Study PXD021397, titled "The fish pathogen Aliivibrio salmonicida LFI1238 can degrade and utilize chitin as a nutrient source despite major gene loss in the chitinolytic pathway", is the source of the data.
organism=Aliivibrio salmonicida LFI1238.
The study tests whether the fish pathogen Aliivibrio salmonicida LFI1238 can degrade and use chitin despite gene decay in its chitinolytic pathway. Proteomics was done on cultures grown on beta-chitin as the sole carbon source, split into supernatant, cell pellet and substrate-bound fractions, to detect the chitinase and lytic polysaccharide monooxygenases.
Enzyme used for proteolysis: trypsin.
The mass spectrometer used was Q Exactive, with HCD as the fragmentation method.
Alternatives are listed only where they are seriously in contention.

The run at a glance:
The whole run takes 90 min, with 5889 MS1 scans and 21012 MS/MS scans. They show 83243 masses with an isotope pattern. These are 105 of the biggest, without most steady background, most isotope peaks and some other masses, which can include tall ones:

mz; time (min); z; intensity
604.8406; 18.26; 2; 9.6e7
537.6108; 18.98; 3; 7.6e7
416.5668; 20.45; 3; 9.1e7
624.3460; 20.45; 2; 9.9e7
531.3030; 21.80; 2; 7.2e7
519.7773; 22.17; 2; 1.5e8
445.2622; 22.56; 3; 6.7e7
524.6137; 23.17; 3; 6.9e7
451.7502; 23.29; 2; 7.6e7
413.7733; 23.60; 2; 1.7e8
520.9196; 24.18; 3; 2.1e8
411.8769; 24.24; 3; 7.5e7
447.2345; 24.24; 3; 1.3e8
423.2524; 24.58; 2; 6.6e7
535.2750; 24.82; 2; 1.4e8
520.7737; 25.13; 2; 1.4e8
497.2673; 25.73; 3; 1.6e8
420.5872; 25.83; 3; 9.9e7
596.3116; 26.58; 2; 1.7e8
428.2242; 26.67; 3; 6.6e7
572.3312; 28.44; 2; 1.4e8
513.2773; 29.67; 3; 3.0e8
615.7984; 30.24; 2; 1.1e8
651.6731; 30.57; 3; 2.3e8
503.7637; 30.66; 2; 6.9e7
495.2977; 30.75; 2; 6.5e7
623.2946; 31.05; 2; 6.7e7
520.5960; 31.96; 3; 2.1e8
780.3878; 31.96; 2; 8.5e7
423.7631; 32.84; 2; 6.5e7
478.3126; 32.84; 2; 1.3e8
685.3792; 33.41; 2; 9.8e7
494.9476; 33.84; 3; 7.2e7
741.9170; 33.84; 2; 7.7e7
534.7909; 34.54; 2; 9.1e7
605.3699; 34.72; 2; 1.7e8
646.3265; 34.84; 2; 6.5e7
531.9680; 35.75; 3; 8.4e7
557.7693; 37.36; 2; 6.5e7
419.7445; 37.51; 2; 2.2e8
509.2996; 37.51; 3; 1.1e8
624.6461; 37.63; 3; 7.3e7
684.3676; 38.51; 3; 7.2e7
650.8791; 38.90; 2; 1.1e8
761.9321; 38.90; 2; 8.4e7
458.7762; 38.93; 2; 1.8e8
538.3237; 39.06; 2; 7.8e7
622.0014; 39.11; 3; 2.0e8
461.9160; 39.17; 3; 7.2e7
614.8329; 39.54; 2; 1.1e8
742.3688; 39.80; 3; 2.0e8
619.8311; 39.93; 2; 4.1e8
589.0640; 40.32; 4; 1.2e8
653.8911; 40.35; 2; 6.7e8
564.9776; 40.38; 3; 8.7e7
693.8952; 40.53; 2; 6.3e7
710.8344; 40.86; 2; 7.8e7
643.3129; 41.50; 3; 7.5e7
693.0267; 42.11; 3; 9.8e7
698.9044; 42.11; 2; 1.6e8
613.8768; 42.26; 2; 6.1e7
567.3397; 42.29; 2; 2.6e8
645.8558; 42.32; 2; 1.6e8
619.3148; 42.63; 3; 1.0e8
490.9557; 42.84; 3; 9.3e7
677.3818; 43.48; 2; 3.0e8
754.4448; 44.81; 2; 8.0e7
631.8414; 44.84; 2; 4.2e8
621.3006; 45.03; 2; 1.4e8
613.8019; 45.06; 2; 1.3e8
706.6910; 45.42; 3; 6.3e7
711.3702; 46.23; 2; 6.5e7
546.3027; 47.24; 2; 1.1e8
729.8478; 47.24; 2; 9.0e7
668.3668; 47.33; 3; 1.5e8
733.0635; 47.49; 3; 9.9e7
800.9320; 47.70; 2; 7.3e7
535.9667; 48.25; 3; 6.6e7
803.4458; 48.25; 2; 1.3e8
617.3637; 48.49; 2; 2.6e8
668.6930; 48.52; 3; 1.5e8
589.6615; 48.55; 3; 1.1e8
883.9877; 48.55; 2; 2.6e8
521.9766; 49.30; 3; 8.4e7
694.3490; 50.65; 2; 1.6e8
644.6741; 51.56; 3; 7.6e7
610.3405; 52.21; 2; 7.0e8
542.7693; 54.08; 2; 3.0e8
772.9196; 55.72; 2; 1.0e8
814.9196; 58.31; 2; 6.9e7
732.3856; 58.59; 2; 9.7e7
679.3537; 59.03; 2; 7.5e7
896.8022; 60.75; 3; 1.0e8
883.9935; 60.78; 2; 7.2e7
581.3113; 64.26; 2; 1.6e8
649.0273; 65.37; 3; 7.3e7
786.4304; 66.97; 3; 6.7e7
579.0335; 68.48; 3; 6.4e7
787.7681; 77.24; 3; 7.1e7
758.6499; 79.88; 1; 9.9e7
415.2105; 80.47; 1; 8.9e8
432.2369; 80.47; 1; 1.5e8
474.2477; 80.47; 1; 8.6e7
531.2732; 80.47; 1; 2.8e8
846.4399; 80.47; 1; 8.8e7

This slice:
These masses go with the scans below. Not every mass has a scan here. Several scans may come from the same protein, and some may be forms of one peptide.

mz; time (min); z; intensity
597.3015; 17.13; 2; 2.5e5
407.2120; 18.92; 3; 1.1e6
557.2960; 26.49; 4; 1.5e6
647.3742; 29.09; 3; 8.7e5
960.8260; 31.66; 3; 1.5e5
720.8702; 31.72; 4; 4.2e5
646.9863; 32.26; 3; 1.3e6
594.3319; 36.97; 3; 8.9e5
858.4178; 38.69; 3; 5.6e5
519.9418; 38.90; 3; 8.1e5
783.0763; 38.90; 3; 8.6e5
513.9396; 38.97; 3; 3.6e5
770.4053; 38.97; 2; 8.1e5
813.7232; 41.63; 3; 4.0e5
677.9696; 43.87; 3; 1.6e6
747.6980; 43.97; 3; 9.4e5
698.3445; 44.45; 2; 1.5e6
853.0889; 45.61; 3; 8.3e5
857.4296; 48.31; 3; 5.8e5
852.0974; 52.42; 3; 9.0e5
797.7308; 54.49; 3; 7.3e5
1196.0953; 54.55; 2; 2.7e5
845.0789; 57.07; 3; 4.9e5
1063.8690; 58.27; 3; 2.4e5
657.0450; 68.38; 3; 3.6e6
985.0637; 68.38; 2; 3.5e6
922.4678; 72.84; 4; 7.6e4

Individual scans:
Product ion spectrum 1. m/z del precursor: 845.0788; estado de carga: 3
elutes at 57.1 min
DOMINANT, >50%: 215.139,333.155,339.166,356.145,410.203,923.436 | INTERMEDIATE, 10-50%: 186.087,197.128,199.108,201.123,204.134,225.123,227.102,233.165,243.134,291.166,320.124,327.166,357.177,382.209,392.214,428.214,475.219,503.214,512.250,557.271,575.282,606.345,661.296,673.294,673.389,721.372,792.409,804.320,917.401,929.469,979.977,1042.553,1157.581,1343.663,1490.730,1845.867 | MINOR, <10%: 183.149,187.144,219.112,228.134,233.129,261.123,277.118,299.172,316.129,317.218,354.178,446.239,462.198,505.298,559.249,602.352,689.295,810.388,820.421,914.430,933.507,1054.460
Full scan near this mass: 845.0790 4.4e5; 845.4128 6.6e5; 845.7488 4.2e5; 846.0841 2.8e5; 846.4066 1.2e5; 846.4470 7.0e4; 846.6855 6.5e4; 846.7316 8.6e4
Peptide matches:
* EINAFIPEEFWDIHADTLTSGK - near certain
Source protein: DNA topoisomerase 1 (topA, B6EJI6)
Peak identities:
ion	m/z
internal-NA	186.087
internal-PE-CO	199.108
y2	204.134
a2	215.139
internal-AF	219.112
b2-H2O	225.123
internal-PE	227.102
internal-IN	228.134
b2	243.134
internal-EF	277.118
y3	291.166
internal-INA	299.172
internal-NAF	333.155
b3-H2O	339.166
internal-PEE	356.145
b3	357.177
y4	392.214
b4-H2O	410.203
b4	428.214
internal-INAF	446.239
internal-PEEF	503.214
y5	505.298
b5-H2O	557.271
b5	575.282
y6	606.345
internal-PEEFW	689.295
y7	721.372
y8	792.409
internal-PEEFWD	804.320
y14(2+)	810.388
y16-H2O(2+)	914.430
y16(2+)	923.436
y9	929.469
y17(2+)	979.977
y10	1042.553
y11	1157.581
y12	1343.663
y13	1490.730
y16	1845.867

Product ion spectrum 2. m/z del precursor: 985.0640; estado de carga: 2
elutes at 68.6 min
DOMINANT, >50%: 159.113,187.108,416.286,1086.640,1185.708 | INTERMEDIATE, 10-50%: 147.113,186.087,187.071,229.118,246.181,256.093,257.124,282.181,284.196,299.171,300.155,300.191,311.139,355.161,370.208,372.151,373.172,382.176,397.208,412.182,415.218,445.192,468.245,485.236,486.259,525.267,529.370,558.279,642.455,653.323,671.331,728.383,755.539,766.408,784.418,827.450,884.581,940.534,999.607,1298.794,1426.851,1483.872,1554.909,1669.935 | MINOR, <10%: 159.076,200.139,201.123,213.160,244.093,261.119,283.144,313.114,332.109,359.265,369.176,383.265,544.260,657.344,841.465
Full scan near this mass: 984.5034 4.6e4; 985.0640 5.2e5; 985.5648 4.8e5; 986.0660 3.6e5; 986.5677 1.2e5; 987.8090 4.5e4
Peptide matches:
* SVIDAGQLVSDEIILGLVK - near certain
Source protein: Adenylate kinase (adk, B6EHK0)
Peak identities:
ion	m/z
y1	147.113
internal-DA-CO	159.076
a2	159.113
internal-GQ	186.087
internal-DA	187.071
b2	187.108
internal-ID-CO	201.123
internal-VI	213.160
internal-ID	229.118
internal-DAG	244.093
y2	246.181
internal-AGQ	257.124
b3-H2O	282.181
internal-ILG	284.196
internal-GQL	299.171
internal-IDA	300.155
b3	300.191
internal-SDE	332.109
y3	359.265
internal-AGQL	370.208
internal-DAGQ	372.151
internal-LGLV	383.265
b4-H2O	397.208
b4	415.218
y4	416.286
internal-SDEI	445.192
b5-H2O	468.245
b5	486.259
b6-H2O	525.267
y5	529.370
y6	642.455
b7-H2O	653.323
b7	671.331
y7	755.539
b8-H2O	766.408
b8	784.418
y8	884.581
y9	999.607
y10	1086.640
y11	1185.708
y12	1298.794
y13	1426.851
y14	1483.872
y15	1554.909
y16	1669.935

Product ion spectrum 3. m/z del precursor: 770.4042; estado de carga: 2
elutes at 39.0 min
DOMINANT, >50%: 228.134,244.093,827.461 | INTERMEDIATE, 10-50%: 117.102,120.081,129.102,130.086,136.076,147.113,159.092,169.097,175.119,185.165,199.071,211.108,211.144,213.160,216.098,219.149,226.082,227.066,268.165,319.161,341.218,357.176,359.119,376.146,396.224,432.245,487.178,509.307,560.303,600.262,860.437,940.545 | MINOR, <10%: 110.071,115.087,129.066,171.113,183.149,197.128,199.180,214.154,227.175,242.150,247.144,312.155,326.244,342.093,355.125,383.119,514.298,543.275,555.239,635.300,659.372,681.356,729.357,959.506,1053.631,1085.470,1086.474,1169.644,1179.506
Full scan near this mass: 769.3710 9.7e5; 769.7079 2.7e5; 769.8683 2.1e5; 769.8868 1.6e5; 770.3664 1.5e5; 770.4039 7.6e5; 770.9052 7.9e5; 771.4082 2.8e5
Peptide matches:
* NEDQLLPAVQLGDK - near certain
Source protein: DNA topoisomerase 1 (topA, B6EJI6)
Peak identities:
ion	m/z
y1-H2O	129.102
y1-NH3	130.086
y1	147.113
internal-PA	169.097
internal-AV	171.113
internal-LP-CO	183.149
internal-LL-CO	199.180
internal-LP	211.144
internal-QL-CO	214.154
a2	216.098
b2-H2O	226.082
b2-NH3	227.066
internal-LL	227.175
internal-VQ	228.134
internal-QL	242.150
b2	244.093
internal-PAV	268.165
y3	319.161
internal-VQL	341.218
b3-NH3	342.093
internal-DQL	357.176
b3	359.119
internal-PAVQ	396.224
y4	432.245
b4	487.178
internal-PAVQL	509.307
y5-NH3	543.275
y5	560.303
b5	600.262
y6	659.372
y8	827.461
y9	940.545
y10	1053.631

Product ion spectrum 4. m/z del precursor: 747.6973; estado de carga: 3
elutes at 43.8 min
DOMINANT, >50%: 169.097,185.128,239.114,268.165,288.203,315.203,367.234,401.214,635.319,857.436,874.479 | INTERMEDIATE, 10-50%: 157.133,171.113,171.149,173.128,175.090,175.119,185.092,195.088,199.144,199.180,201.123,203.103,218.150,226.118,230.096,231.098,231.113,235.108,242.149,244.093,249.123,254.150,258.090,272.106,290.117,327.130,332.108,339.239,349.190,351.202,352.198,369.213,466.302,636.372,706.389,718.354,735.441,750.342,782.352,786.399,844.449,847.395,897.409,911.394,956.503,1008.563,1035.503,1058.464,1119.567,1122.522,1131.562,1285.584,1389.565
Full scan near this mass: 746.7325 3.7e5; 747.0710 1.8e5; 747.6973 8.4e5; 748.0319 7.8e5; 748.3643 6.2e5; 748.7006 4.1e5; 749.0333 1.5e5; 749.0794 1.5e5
Peptide matches:
* TETFRDFPQYVAENLDPAK - near certain
Source protein: tRNA uridine(34) hydroxylase (trhO, B6EQJ5)
Peak identities:
ion	m/z
y2-NH3	201.123
a2	203.103
y2	218.150
b2	231.098
y3	315.203
b5	635.319
b6	750.342
y7	786.399
y8	857.436
b7	897.409
y9	956.503
y10	1119.567
b9	1122.522
b10	1285.584
Probably mixed in: LATTPAVVVTDDFEM[Oxidation]GTQMAK (3+, m/z 747.70): b2 185.128, y3 349.190, y7 782.352, y8 911.394, y9 1058.464, y12 1389.565

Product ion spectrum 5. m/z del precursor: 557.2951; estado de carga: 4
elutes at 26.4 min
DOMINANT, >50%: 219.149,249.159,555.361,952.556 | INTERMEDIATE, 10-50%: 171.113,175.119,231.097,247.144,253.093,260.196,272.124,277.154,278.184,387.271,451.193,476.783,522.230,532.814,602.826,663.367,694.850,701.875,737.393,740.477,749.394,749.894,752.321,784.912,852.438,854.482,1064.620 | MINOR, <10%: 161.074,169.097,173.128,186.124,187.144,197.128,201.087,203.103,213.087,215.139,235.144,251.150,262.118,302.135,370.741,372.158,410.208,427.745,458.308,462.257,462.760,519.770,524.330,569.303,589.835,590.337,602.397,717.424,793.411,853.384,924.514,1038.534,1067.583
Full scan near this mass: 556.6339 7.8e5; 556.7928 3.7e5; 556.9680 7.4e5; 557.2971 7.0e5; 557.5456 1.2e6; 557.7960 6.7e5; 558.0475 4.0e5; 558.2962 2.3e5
Peptide matches:
* FVYLTEAPTHDPDGKPAVIR - near certain
Source protein: DNA topoisomerase 1 (topA, B6EJI6)
Peak identities:
ion	m/z
internal-AP	169.097
y1	175.119
internal-GK	186.124
internal-LT-CO	187.144
internal-LT-H2O	197.128
internal-EA	201.087
internal-TE-CO	203.103
internal-DP	213.087
internal-LT	215.139
a2	219.149
internal-TE	231.097
b2	247.144
internal-YL-CO	249.159
internal-HD	253.093
internal-YL	277.154
y5(2+)	278.184
internal-TEA	302.135
y7(2+)	370.741
y3	387.271
b3	410.208
internal-PTHD	451.193
y4	458.308
y9(2+)	476.783
y5	555.361
y11(2+)	602.826
y13(2+)	701.875
y14(2+)	737.393
y7	740.477
y16(2+)	852.438
y9	952.556
y10	1067.583
Probably mixed in: VAGDFNPIHDVISKR (3+, m/z 556.63): b2 171.113, y5 602.397, y6 717.424, y7 854.482, y9 1064.620

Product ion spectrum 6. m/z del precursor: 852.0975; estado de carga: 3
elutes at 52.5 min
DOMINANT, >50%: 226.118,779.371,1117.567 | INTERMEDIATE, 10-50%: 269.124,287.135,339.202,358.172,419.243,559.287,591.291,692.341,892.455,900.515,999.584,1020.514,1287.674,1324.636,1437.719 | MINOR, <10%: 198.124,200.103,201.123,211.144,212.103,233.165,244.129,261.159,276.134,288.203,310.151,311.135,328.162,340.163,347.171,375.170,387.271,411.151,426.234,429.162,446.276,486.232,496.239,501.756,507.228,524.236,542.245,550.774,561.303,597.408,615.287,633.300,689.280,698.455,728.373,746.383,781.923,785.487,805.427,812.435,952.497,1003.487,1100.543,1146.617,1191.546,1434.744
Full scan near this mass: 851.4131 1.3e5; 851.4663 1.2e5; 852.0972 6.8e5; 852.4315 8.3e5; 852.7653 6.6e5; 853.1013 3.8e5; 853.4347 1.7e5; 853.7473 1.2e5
Peptide matches:
* GTQAQFIMDKFGIPQISTGDMLR - near certain
Source protein: Adenylate kinase (adk, B6EHK0)
Peak identities:
ion	m/z
internal-PQ-CO	198.124
internal-QA	200.103
internal-IS	201.123
internal-IP	211.144
internal-PQ	226.118
internal-FI-CO	233.165
internal-DK	244.129
internal-FI	261.159
b3-H2O	269.124
internal-QF	276.134
b3	287.135
y2	288.203
internal-QAQ	328.162
internal-IPQ	339.202
b4-H2O	340.163
internal-AQF	347.171
b4	358.172
internal-MDK	375.170
y3	419.243
internal-PQIS	426.234
internal-KFGI	446.276
b5	486.232
y9-H2O(2+)	501.756
internal-FIMD	507.228
y10-NH3(2+)	550.774
y10(2+)	559.287
y5	591.291
b6-H2O	615.287
b6	633.300
y6	692.341
b7-H2O	728.373
b7	746.383
y7	779.371
y14(2+)	781.923
y8	892.455
y17-H2O(2+)	952.497
y9-NH3	1003.487
y9	1020.514
y10-NH3	1100.543
y10	1117.567
y12	1287.674
b12	1324.636
y13	1434.744
b13	1437.719

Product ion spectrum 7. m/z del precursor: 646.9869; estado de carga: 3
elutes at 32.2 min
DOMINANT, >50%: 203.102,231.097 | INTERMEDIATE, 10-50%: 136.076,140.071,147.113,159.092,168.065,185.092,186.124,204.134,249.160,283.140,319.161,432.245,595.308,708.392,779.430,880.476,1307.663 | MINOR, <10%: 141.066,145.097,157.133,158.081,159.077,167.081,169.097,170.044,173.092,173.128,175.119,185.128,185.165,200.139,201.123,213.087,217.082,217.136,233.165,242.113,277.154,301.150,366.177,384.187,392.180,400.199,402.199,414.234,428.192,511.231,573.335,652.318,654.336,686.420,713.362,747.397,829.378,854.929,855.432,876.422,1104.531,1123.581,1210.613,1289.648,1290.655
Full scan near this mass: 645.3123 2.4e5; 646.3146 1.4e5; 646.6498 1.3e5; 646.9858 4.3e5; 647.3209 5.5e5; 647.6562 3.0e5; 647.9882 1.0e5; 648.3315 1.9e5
Peptide matches:
* TETDGKPSGWTALYLDGK - near certain
Source protein: DNA topoisomerase 1 (topA, B6EJI6)
Peak identities:
ion	m/z
imm Y	136.076
internal-TA-CO	145.097
y1	147.113
internal-AL-CO	157.133
imm W	159.092
internal-PS-H2O	167.081
internal-TA	173.092
internal-PS	185.092
internal-AL	185.128
y2-H2O	186.124
a2	203.102
y2	204.134
b2-H2O	213.087
internal-TD	217.082
b2	231.097
internal-PSG	242.113
internal-LY-CO	249.160
internal-LY	277.154
y3-H2O	301.150
y3	319.161
internal-YLD	392.180
internal-TDGK	402.199
y4-H2O	414.234
b9-H2O(2+)	428.192
y4	432.245
y5	595.308
y12(2+)	654.336
y6	708.392
y7	779.430
y16(2+)	854.929
y16(2+) M+1	855.432
y8	880.476
y10	1123.581
y11	1210.613
y12-H2O	1289.648
y12-H2O M+1	1290.655
y12	1307.663

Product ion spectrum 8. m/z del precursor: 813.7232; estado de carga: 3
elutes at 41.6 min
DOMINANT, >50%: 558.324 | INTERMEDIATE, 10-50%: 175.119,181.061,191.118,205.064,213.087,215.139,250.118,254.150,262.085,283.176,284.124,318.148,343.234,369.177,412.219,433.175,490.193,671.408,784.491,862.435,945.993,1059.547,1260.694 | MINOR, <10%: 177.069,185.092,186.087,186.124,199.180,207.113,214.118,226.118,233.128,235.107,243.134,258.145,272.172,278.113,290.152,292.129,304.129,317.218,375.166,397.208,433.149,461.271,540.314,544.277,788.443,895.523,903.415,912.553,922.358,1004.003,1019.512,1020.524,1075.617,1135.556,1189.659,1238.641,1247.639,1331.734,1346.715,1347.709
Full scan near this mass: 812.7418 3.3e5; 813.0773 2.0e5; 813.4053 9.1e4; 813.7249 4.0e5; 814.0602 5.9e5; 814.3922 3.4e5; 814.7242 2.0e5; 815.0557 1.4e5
Peptide matches:
* M[Oxidation]GIDPYNDWAANYQILPGKEK - near certain
Source protein: DNA topoisomerase 1 (topA, B6EJI6)
Peak identities:
ion	m/z
a2	177.069
b2	205.064
b3-CH4SO	254.150
y2-H2O	258.145
internal-PGK	283.176
a3	290.152
b3	318.148
b4-CH4SO	369.177
internal-PYN	375.166
internal-PGKE	412.219
b4	433.175
y4	461.271
internal-DPYN	490.193
y5-H2O	540.314
y5	558.324
y6	671.408
y7	784.491
y8-NH3	895.523
y8	912.553
b8	922.358
y17(2+)	1004.003
y9	1075.617
y10	1189.659
y11	1260.694
y12	1331.734

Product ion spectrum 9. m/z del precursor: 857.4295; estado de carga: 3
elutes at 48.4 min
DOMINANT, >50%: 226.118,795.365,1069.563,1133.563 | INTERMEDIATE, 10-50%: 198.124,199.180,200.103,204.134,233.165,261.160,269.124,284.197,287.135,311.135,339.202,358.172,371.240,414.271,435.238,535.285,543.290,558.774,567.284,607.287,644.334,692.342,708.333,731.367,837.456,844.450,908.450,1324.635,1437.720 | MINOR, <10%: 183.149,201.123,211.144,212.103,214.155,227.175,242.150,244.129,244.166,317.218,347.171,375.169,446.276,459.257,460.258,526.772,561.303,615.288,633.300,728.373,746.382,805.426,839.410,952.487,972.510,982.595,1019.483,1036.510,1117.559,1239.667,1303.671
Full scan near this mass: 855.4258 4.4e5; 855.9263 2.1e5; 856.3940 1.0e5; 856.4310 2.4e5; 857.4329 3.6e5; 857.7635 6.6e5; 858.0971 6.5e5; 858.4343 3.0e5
Compared with scan 6, this peptide measures about 16.00 Da heavier. Shared peaks include that scan's b3, b4, b6, b7, b12 and b13. Moved by the same mass: that scan's y3 to 435.238, y5 to 607.287, y6 to 708.333, y7 to 795.365, y8 to 908.450.
Peptide matches:
* GTQAQFIMDKFGIPQISTGDM[Oxidation]LR - near certain
Source protein: Adenylate kinase (adk, B6EHK0)
Peak identities:
ion	m/z
b3-H2O	269.124
b3	287.135
internal-IPQ	339.202
internal-AQF	347.171
b4	358.172
y3-CH4SO	371.240
internal-MDK	375.169
y3	435.238
internal-KFGI	446.276
internal-AQFI	460.258
y10-CH4SO(2+)	535.285
y5-CH4SO	543.290
y10-NH3(2+)	558.774
y10(2+)	567.284
y5	607.287
b6-H2O	615.288
b6	633.300
y6-CH4SO	644.334
y6	708.333
b7-H2O	728.373
y7-CH4SO	731.367
b7	746.382
y7	795.365
y8-CH4SO	844.450
y8	908.450
y9-CH4SO	972.510
y9-NH3	1019.483
y9	1036.510
y10-CH4SO	1069.563
y10	1133.563
y12-CH4SO	1239.667
y12	1303.671
b12	1324.635
b13	1437.720

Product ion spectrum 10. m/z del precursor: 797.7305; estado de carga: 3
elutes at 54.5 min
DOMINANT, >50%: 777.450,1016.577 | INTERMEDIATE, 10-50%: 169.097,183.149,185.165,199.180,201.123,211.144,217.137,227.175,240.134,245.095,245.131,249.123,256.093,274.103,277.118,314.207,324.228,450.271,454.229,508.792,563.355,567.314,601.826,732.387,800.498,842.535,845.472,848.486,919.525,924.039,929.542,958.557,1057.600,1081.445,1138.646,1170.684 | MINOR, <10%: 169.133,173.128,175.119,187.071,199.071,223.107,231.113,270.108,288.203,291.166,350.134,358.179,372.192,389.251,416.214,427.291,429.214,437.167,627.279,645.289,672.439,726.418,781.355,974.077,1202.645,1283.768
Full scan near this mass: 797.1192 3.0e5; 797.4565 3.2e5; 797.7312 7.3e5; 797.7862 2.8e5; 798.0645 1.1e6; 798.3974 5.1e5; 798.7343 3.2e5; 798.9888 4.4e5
Peptide matches:
* EFIGSEYGESYLPAAPIIYGSK - very likely
Source protein: DNA topoisomerase 1 (topA, B6EJI6)
Peak identities:
ion	m/z
internal-PAA	240.134
a2	249.123
internal-GSE-H2O	256.093
internal-GSE	274.103
b2	277.118
y3	291.166
internal-PII	324.228
internal-EYG	350.134
b3-H2O	372.192
b4-H2O	429.214
internal-GSEY	437.167
internal-PAAPI	450.271
y4	454.229
y10(2+)	508.792
internal-PAAPII	563.355
y5	567.314
b6-H2O	645.289
y7	777.450
y8	848.486
y9	919.525
y10	1016.577
b10-H2O	1081.445

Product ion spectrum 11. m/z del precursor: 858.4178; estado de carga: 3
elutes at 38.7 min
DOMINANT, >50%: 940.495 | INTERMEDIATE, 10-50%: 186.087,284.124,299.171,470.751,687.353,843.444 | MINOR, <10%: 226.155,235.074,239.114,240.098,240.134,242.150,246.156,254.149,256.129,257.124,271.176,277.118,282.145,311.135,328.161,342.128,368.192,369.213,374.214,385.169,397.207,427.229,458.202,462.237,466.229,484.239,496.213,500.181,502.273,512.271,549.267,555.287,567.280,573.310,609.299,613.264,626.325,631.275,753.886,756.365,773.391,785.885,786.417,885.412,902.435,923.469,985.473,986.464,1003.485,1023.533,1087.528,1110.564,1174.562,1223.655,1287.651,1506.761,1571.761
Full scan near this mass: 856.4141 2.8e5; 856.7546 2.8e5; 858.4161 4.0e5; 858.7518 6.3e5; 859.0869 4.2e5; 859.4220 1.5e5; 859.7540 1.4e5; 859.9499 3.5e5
Peptide matches:
* NAIQQAFETPGELSM[Oxidation]PGVNAQQAR - near certain
Source protein: DNA topoisomerase 1 (topA, B6EJI6)
Peak identities:
ion	m/z
b2	186.087
internal-SM[Oxidation]	235.074
internal-IQ	242.150
y2	246.156
internal-PGV	254.149
internal-TPG	256.129
internal-QQ	257.124
a3	271.176
internal-FE	277.118
b3-NH3	282.145
internal-PGE	284.124
b3	299.171
internal-QQA	328.161
internal-PGVN	368.192
y3	374.214
internal-ETPG	385.169
internal-PGEL	397.207
b4	427.229
y9-NH3(2+)	462.237
y9(2+)	470.751
internal-PGELS	484.239
y4	502.273
b5	555.287
y5	573.310
b6-NH3	609.299
b6	626.325
internal-PGELSM[Oxidation]	631.275
y6	687.353
y15-CH4SO(2+)	753.886
b7-NH3	756.365
b7	773.391
y15(2+)	785.885
y7	786.417
y8	843.444
b8-NH3	885.412
b8	902.435
y9-NH3	923.469
y9	940.495
b9-H2O	985.473
b9-NH3	986.464
b9	1003.485
y10-CH4SO	1023.533
y10	1087.528
y11-CH4SO	1110.564
y11	1174.562
y12-CH4SO	1223.655
y12	1287.651
y15-CH4SO	1506.761

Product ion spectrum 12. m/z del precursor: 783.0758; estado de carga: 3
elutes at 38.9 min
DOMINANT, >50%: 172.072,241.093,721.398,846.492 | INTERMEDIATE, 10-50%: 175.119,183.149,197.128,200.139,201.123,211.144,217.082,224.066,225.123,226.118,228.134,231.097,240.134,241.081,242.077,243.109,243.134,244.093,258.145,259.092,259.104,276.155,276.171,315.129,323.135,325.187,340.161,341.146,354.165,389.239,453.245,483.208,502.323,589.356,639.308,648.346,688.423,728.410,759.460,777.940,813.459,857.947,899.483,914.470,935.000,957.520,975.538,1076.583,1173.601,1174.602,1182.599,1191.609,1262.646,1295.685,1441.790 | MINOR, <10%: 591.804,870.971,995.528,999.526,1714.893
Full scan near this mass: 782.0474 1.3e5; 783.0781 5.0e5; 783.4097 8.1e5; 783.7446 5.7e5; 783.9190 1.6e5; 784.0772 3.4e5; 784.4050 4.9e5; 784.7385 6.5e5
Peptide matches:
* NGSVFKPLNQADTESAVSILEK - near certain
Source protein: DNA topoisomerase 1 (topA, B6EJI6)
Peak identities:
ion	m/z
b2	172.072
internal-PL-CO	183.149
internal-LN-CO	200.139
internal-SI	201.123
internal-PL	211.144
internal-DT	217.082
internal-LE-H2O	225.123
internal-LN	228.134
internal-TE	231.097
b3-H2O	241.093
b3-NH3	242.077
internal-NQ	243.109
internal-LE	243.134
y2-H2O	258.145
b3	259.104
y2	276.155
internal-FK	276.171
internal-QAD	315.129
internal-PLN	325.187
b4-H2O	340.161
b4-NH3	341.146
y3	389.239
internal-PLNQ	453.245
y4	502.323
y5	589.356
internal-PLNQAD	639.308
y6	688.423
y7	759.460
y8	846.492
y16(2+)	857.947
b9	957.520
y9	975.538
y18(2+)	995.528
y10	1076.583
y11-H2O	1173.601
y11-H2O M+1	1174.602
y11	1191.609
y12	1262.646
y16	1714.893

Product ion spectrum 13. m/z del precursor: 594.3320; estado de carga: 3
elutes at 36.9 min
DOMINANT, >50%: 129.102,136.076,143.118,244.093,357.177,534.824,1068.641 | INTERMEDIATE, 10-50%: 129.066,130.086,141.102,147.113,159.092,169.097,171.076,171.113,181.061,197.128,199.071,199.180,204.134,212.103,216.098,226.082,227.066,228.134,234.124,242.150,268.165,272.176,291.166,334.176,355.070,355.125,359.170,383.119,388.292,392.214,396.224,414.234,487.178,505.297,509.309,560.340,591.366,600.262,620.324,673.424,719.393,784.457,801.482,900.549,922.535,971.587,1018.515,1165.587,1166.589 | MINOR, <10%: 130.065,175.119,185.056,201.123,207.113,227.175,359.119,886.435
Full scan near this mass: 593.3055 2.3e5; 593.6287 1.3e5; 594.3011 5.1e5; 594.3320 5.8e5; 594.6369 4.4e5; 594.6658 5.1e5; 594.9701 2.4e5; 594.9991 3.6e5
Against scan 3, the neutral mass is about 241.18 Da heavier. Recurring here: scan 3's b2, b3, b4, b5 and y1. Moved by the same mass: that scan's y3 to 560.340 (y5 here), y4 to 673.424 (y6 here), y5 to 801.482 (y7 here), y6 to 900.549 (y8 here), y8 to 1068.641 (y10 here).
Peptide matches:
* NEDQLLPAVQLGDKLK - near certain
Source protein: DNA topoisomerase 1 (topA, B6EJI6)
Peak identities:
ion	m/z
y1-H2O	129.102
y1-NH3	130.086
y1	147.113
a2	216.098
b2-H2O	226.082
b2-NH3	227.066
b2	244.093
internal-PAV	268.165
internal-DQL	357.177
b3	359.119
y3	388.292
internal-PAVQ	396.224
internal-LGDK	414.234
b4	487.178
internal-PAVQL	509.309
y10(2+)	534.824
y5	560.340
y11(2+)	591.366
b5	600.262
y6	673.424
y7-NH3	784.457
y7	801.482
y8	900.549
y9	971.587
y10	1068.641

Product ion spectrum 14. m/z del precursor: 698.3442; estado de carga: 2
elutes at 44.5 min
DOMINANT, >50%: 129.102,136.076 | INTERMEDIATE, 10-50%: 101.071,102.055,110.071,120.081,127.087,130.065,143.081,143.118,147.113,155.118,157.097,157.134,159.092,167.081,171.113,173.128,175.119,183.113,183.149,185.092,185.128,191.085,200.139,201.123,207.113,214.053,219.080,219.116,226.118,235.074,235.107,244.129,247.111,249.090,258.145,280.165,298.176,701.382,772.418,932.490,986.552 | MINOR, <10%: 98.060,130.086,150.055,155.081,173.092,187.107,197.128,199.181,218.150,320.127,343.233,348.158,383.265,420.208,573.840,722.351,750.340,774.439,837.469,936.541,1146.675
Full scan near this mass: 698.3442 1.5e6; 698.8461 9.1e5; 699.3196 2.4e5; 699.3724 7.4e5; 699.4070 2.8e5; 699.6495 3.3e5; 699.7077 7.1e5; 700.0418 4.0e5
Peptide matches:
* TAAASTKGMSVEDK - toss-up
Source protein: DNA topoisomerase 1 (topA, B6EJI6), if the peptide is right
Peak identities:
ion	m/z
imm E	102.055
y1-H2O	129.102
y1-NH3	130.086
y1	147.113
b2-H2O	155.081
b2	173.092
b3-H2O	226.118
b3	244.129

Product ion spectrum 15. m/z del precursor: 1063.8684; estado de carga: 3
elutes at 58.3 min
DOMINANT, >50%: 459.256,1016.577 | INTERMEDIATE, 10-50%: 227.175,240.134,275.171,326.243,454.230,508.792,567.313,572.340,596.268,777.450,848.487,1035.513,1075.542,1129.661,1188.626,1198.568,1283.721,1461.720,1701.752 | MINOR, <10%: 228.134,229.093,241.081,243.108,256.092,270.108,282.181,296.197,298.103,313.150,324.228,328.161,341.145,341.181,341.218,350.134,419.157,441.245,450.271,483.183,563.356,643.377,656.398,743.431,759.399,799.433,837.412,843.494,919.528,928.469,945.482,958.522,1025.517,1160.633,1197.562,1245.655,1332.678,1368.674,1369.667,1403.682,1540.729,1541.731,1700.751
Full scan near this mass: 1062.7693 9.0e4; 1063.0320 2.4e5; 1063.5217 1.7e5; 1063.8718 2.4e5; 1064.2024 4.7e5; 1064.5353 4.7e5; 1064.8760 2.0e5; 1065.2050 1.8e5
Relative to scan 10, this peptide measures about 798.41 Da heavier. Recurring here: that scan's y4, y5, y7, y8, y9, y10 and y10(2+). Moved by the same mass: that scan's b2 to 1075.542 (b9 here).
Peptide matches:
* EAVETLREFIGSEYGESYLPAAPIIYGSK - near certain
Source protein: DNA topoisomerase 1 (topA, B6EJI6)
Peak identities:
ion	m/z
internal-PAA	240.134
internal-LPA	282.181
internal-PII	324.228
internal-EYG	350.134
internal-PAAPI	450.271
y4	454.230
y10(2+)	508.792
internal-PAAPII	563.356
y5	567.313
y7	777.450
b7	799.433
y8	848.487
y9	919.528
b8	928.469
y10	1016.577
b9	1075.542
y11	1129.661
a10	1160.633
b10	1188.626
b22-NH3(2+)	1198.568
b11	1245.655
b12	1332.678
b13	1461.720
Probably mixed in: EEGANIQIVWPDKGTIFWM[Oxidation]DSLAIPSGAK (3+, m/z 1063.87): y3 275.171, y5 459.256, y6 572.340, y7 643.377, y9 843.494, y10 958.522

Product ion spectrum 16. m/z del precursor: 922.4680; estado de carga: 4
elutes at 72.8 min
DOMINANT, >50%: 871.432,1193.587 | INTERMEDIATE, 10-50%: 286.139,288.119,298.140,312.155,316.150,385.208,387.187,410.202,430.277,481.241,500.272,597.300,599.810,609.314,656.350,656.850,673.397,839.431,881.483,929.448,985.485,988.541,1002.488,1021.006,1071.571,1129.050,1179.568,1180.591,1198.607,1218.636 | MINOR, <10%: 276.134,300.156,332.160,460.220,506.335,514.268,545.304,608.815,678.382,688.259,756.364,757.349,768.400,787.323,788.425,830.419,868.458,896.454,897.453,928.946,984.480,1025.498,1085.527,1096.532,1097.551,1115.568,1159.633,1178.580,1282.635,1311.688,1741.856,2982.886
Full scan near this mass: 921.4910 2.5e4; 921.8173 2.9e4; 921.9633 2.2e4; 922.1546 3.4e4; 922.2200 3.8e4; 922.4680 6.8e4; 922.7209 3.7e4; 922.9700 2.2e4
Peptide matches: not identified

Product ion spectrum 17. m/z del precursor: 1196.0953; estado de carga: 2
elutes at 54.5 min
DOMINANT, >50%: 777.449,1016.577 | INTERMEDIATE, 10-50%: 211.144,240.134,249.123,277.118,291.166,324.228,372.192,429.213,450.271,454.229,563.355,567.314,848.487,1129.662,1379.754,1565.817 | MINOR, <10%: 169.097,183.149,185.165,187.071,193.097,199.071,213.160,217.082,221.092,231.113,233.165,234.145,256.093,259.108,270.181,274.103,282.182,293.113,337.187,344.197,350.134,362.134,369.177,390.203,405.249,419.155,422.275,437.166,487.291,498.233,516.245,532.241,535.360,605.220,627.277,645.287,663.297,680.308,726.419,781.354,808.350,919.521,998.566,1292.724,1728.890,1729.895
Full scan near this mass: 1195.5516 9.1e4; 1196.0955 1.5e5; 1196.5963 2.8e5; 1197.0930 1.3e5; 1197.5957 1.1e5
The same neutral mass as scan 10, in a different charge state and at about the same time. The peaks in common include scan 10's b2, y3, y4, y5, y7, y8, y9 and y10.
Peptide matches:
* EFIGSEYGESYLPAAPIIYGSK - near certain
Source protein: DNA topoisomerase 1 (topA, B6EJI6)
Peak identities:
ion	m/z
internal-PA	169.097
internal-LP-CO	183.149
internal-GE	187.071
internal-YG-CO	193.097
internal-SE-H2O	199.071
internal-LP	211.144
internal-SE	217.082
internal-YG	221.092
y2	234.145
internal-PAA	240.134
a2	249.123
internal-GSE-H2O	256.093
b2-H2O	259.108
internal-GSE	274.103
b2	277.118
internal-LPA	282.182
y3	291.166
internal-EY	293.113
internal-PII	324.228
internal-PAAP	337.187
internal-EYG	350.134
b3-H2O	372.192
b3	390.203
b4-H2O	429.213
internal-GSEY	437.166
internal-PAAPI	450.271
y4	454.229
internal-PIIY	487.291
b5-H2O	516.245
internal-PAAPII	563.355
y5	567.314
b6-H2O	645.287
b6	663.297
y7	777.449
b7-H2O	808.350
y8	848.487
y9	919.521
y10-H2O	998.566
y10	1016.577
y11	1129.662
y12	1292.724
y13	1379.754
y15	1565.817
y16	1728.890
y16 M+1	1729.895

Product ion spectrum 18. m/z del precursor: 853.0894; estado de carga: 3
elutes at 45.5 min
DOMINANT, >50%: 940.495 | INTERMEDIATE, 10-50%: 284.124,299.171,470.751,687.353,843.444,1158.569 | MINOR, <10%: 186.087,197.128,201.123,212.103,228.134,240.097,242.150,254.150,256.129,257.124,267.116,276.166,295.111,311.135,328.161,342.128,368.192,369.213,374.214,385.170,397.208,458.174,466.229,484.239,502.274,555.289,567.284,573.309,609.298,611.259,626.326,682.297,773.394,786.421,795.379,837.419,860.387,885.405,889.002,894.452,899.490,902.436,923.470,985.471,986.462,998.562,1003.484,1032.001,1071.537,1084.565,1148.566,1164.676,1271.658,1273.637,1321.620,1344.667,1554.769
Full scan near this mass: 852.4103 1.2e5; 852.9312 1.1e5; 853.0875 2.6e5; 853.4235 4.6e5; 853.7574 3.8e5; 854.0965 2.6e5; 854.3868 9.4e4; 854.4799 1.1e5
Against scan 11, the neutral mass is about 15.99 Da lighter. The peaks in common include that scan's y3, y4, y5, y6, y7, y8, y9 and y9(2+). Moved by the same mass: scan 11's y10 to 1071.537, y11 to 1158.569, y12 to 1271.658.
Peptide matches:
* NAIQQAFETPGELSMPGVNAQQAR - near certain
Source protein: DNA topoisomerase 1 (topA, B6EJI6)
Peak identities:
ion	m/z
b2	186.087
internal-LS	201.123
internal-IQ	242.150
internal-PGV	254.150
internal-TPG	256.129
internal-QQ	257.124
internal-PGE	284.124
b3	299.171
internal-QQA	328.161
internal-PGVN	368.192
y3	374.214
internal-ETPG	385.170
internal-PGEL	397.208
y9(2+)	470.751
internal-PGELS	484.239
y4	502.274
b5	555.289
y5	573.309
b6-NH3	609.298
b6	626.326
y6	687.353
b7	773.394
y7	786.421
y8	843.444
b8-NH3	885.405
b8	902.436
y9-NH3	923.470
y9	940.495
b9-H2O	985.471
b9-NH3	986.462
b9	1003.484
y10	1071.537
y11	1158.569
y12	1271.658
y15	1554.769

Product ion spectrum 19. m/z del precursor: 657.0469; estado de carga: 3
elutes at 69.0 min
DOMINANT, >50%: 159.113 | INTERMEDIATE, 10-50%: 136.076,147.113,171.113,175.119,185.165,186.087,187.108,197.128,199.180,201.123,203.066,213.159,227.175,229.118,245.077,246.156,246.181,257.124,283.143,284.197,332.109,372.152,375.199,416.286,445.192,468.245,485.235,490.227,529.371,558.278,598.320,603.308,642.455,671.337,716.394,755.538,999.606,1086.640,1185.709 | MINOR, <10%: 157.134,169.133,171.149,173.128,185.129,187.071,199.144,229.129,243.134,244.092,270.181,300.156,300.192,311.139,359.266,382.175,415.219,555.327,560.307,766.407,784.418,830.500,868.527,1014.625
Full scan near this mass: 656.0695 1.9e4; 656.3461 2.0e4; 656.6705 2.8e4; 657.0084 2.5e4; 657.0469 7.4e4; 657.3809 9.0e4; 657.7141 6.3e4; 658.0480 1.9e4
The same neutral mass as scan 2, at another charge and at about the same time. Recurring here: that scan's y3, y4, y5, y6, y7, y9, y10 and y11.
Peptide matches:
* SVIDAGQLVSDEIILGLVK - near certain
Source protein: Adenylate kinase (adk, B6EHK0)
Peak identities:
ion	m/z
y1	147.113
a2	159.113
internal-LG	171.113
internal-VI-CO	185.165
internal-GQ	186.087
internal-DA	187.071
b2	187.108
internal-II-CO	199.180
internal-ID-CO	201.123
internal-SD	203.066
internal-VI	213.159
internal-II	227.175
internal-ID	229.118
internal-EI	243.134
internal-DAG	244.092
internal-DE	245.077
y2	246.181
internal-AGQ	257.124
internal-GLV	270.181
internal-ILG	284.197
internal-IDA	300.156
b3	300.192
internal-SDE	332.109
y3	359.266
internal-DAGQ	372.152
b4	415.219
y4	416.286
internal-SDEI	445.192
b5-H2O	468.245
y5	529.371
y6	642.455
b7	671.337
y7	755.538
b8-H2O	766.407
b8	784.418
y9	999.606
y10	1086.640
y11	1185.709

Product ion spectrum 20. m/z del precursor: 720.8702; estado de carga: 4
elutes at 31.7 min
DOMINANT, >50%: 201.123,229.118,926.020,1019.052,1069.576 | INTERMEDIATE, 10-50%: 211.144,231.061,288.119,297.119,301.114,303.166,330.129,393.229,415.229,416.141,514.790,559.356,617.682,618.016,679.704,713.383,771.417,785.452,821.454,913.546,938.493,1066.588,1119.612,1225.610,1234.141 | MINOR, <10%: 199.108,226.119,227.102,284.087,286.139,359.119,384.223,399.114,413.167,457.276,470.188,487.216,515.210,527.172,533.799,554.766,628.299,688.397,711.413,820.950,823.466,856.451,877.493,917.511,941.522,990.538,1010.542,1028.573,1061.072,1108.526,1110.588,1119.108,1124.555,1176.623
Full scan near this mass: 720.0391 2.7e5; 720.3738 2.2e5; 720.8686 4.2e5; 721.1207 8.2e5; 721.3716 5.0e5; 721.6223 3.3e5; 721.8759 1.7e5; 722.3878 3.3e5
Peptide matches:
* VEGQDDVTGEPLVIREDDKPETVLAR - near certain
Source protein: Adenylate kinase (adk, B6EHK0)
Peak identities:
ion	m/z
internal-EP-CO	199.108
a2	201.123
internal-PL	211.144
internal-EP	227.102
b2	229.118
internal-DD	231.061
b3	286.139
internal-TGE	288.119
internal-GQD	301.114
internal-DDV	330.129
internal-QDD	359.119
y7-H2O(2+)	384.223
y7(2+)	393.229
internal-GQDD	416.141
y8(2+)	457.276
y9(2+)	514.790
y5	559.356
y16(3+)	617.682
y16(3+) M+1	618.016
y18(3+)	679.704
y6	688.397
y19(3+)	713.383
y13(2+)	771.417
y7	785.452
y14(2+)	820.950
y14(2+) M+1	821.454
y15(2+)	877.493
y8	913.546
y16-NH3(2+)	917.511
y16(2+)	926.020
y17(2+)	990.538
y18-NH3(2+)	1010.542
y18(2+)	1019.052
y9	1028.573
y19-NH3(2+)	1061.072
y19(2+)	1069.576
y20-NH3(2+)	1110.588
y20(2+)	1119.108
y20(2+) M+1	1119.612
y21(2+)	1176.623
y22(2+)	1234.141

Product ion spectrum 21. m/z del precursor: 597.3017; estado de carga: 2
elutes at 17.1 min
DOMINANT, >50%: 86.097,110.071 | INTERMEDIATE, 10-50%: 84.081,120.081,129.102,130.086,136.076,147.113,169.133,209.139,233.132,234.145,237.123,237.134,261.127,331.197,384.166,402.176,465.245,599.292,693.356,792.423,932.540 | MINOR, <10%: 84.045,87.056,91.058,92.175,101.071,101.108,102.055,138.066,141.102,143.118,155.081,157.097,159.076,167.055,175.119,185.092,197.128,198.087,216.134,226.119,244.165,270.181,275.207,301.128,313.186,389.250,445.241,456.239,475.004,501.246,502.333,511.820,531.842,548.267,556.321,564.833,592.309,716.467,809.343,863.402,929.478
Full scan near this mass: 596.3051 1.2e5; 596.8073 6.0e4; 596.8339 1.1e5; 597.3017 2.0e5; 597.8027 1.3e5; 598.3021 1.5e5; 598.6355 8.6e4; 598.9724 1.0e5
Peptide matches:
* TYHVTFNPSK - near certain
Source protein: Adenylate kinase (adk, B6EHK0)
Peak identities:
ion	m/z
imm K-NH3	84.081
imm N	87.056
imm K	101.108
imm H	110.071
imm F	120.081
y1-H2O	129.102
y1-NH3	130.086
imm Y	136.076
y1	147.113
internal-PS-CO	157.097
internal-PS	185.092
internal-HV-CO	209.139
y2-H2O	216.134
y2	234.145
a2	237.123
internal-HV	237.134
internal-YH	301.128
y3-H2O	313.186
y3	331.197
b3-H2O	384.166
b3	402.176
y4	445.241
y8-H2O(2+)	456.239
y8(2+)	465.245
b4	501.246
y5	592.309
y6	693.356
y7	792.423
b7	863.402
y8	929.478

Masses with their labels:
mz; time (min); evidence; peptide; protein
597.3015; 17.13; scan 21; TYHVTFNPSK; adk
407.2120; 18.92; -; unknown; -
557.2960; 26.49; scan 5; FVYLTEAPTHDPDGKPAVIR; topA
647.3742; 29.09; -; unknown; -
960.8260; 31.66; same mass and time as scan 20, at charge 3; VEGQDDVTGEPLVIREDDKPETVLAR; adk
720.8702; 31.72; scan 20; VEGQDDVTGEPLVIREDDKPETVLAR; adk
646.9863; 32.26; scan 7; TETDGKPSGWTALYLDGK; topA
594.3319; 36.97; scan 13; NEDQLLPAVQLGDKLK; topA
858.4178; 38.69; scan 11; NAIQQAFETPGELSM[Oxidation]PGVNAQQAR; topA
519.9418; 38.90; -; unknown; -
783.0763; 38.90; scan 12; NGSVFKPLNQADTESAVSILEK; topA
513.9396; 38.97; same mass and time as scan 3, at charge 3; NEDQLLPAVQLGDK; topA
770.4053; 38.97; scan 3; NEDQLLPAVQLGDK; topA
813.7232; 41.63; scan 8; M[Oxidation]GIDPYNDWAANYQILPGKEK; topA
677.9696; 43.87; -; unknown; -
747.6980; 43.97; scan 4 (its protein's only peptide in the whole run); TETFRDFPQYVAENLDPAK; trhO (rests on one peptide)
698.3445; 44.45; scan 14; TAAASTKGMSVEDK (uncertain); topA, if the peptide is right
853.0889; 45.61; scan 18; NAIQQAFETPGELSMPGVNAQQAR; topA
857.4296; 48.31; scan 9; GTQAQFIMDKFGIPQISTGDM[Oxidation]LR; adk
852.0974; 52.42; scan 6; GTQAQFIMDKFGIPQISTGDMLR; adk
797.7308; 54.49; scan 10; EFIGSEYGESYLPAAPIIYGSK; topA
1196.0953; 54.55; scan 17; EFIGSEYGESYLPAAPIIYGSK; topA
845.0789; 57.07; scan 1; EINAFIPEEFWDIHADTLTSGK; topA
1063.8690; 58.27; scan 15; EAVETLREFIGSEYGESYLPAAPIIYGSK; topA
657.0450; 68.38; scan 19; SVIDAGQLVSDEIILGLVK; adk
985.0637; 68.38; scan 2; SVIDAGQLVSDEIILGLVK; adk
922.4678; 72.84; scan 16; unknown; -

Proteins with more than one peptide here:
- Scans 1, 3, 5, 7, 8, 10, 11, 12, 13, 15, 17 and 18: 10 peptides of DNA topoisomerase 1 (topA, B6EJI6). These scans cover residues 77-97, 151-174, 216-237, 248-269, 336-364, 450-465, 815-834 and 846-863 of its 879 residues. Scan 14 may belong here too.
- Scans 2, 6, 9, 19, 20 and 21: 4 peptides of Adenylate kinase (adk, B6EHK0). These scans cover residues 14-36, 52-70 and 133-168 of its 215 residues.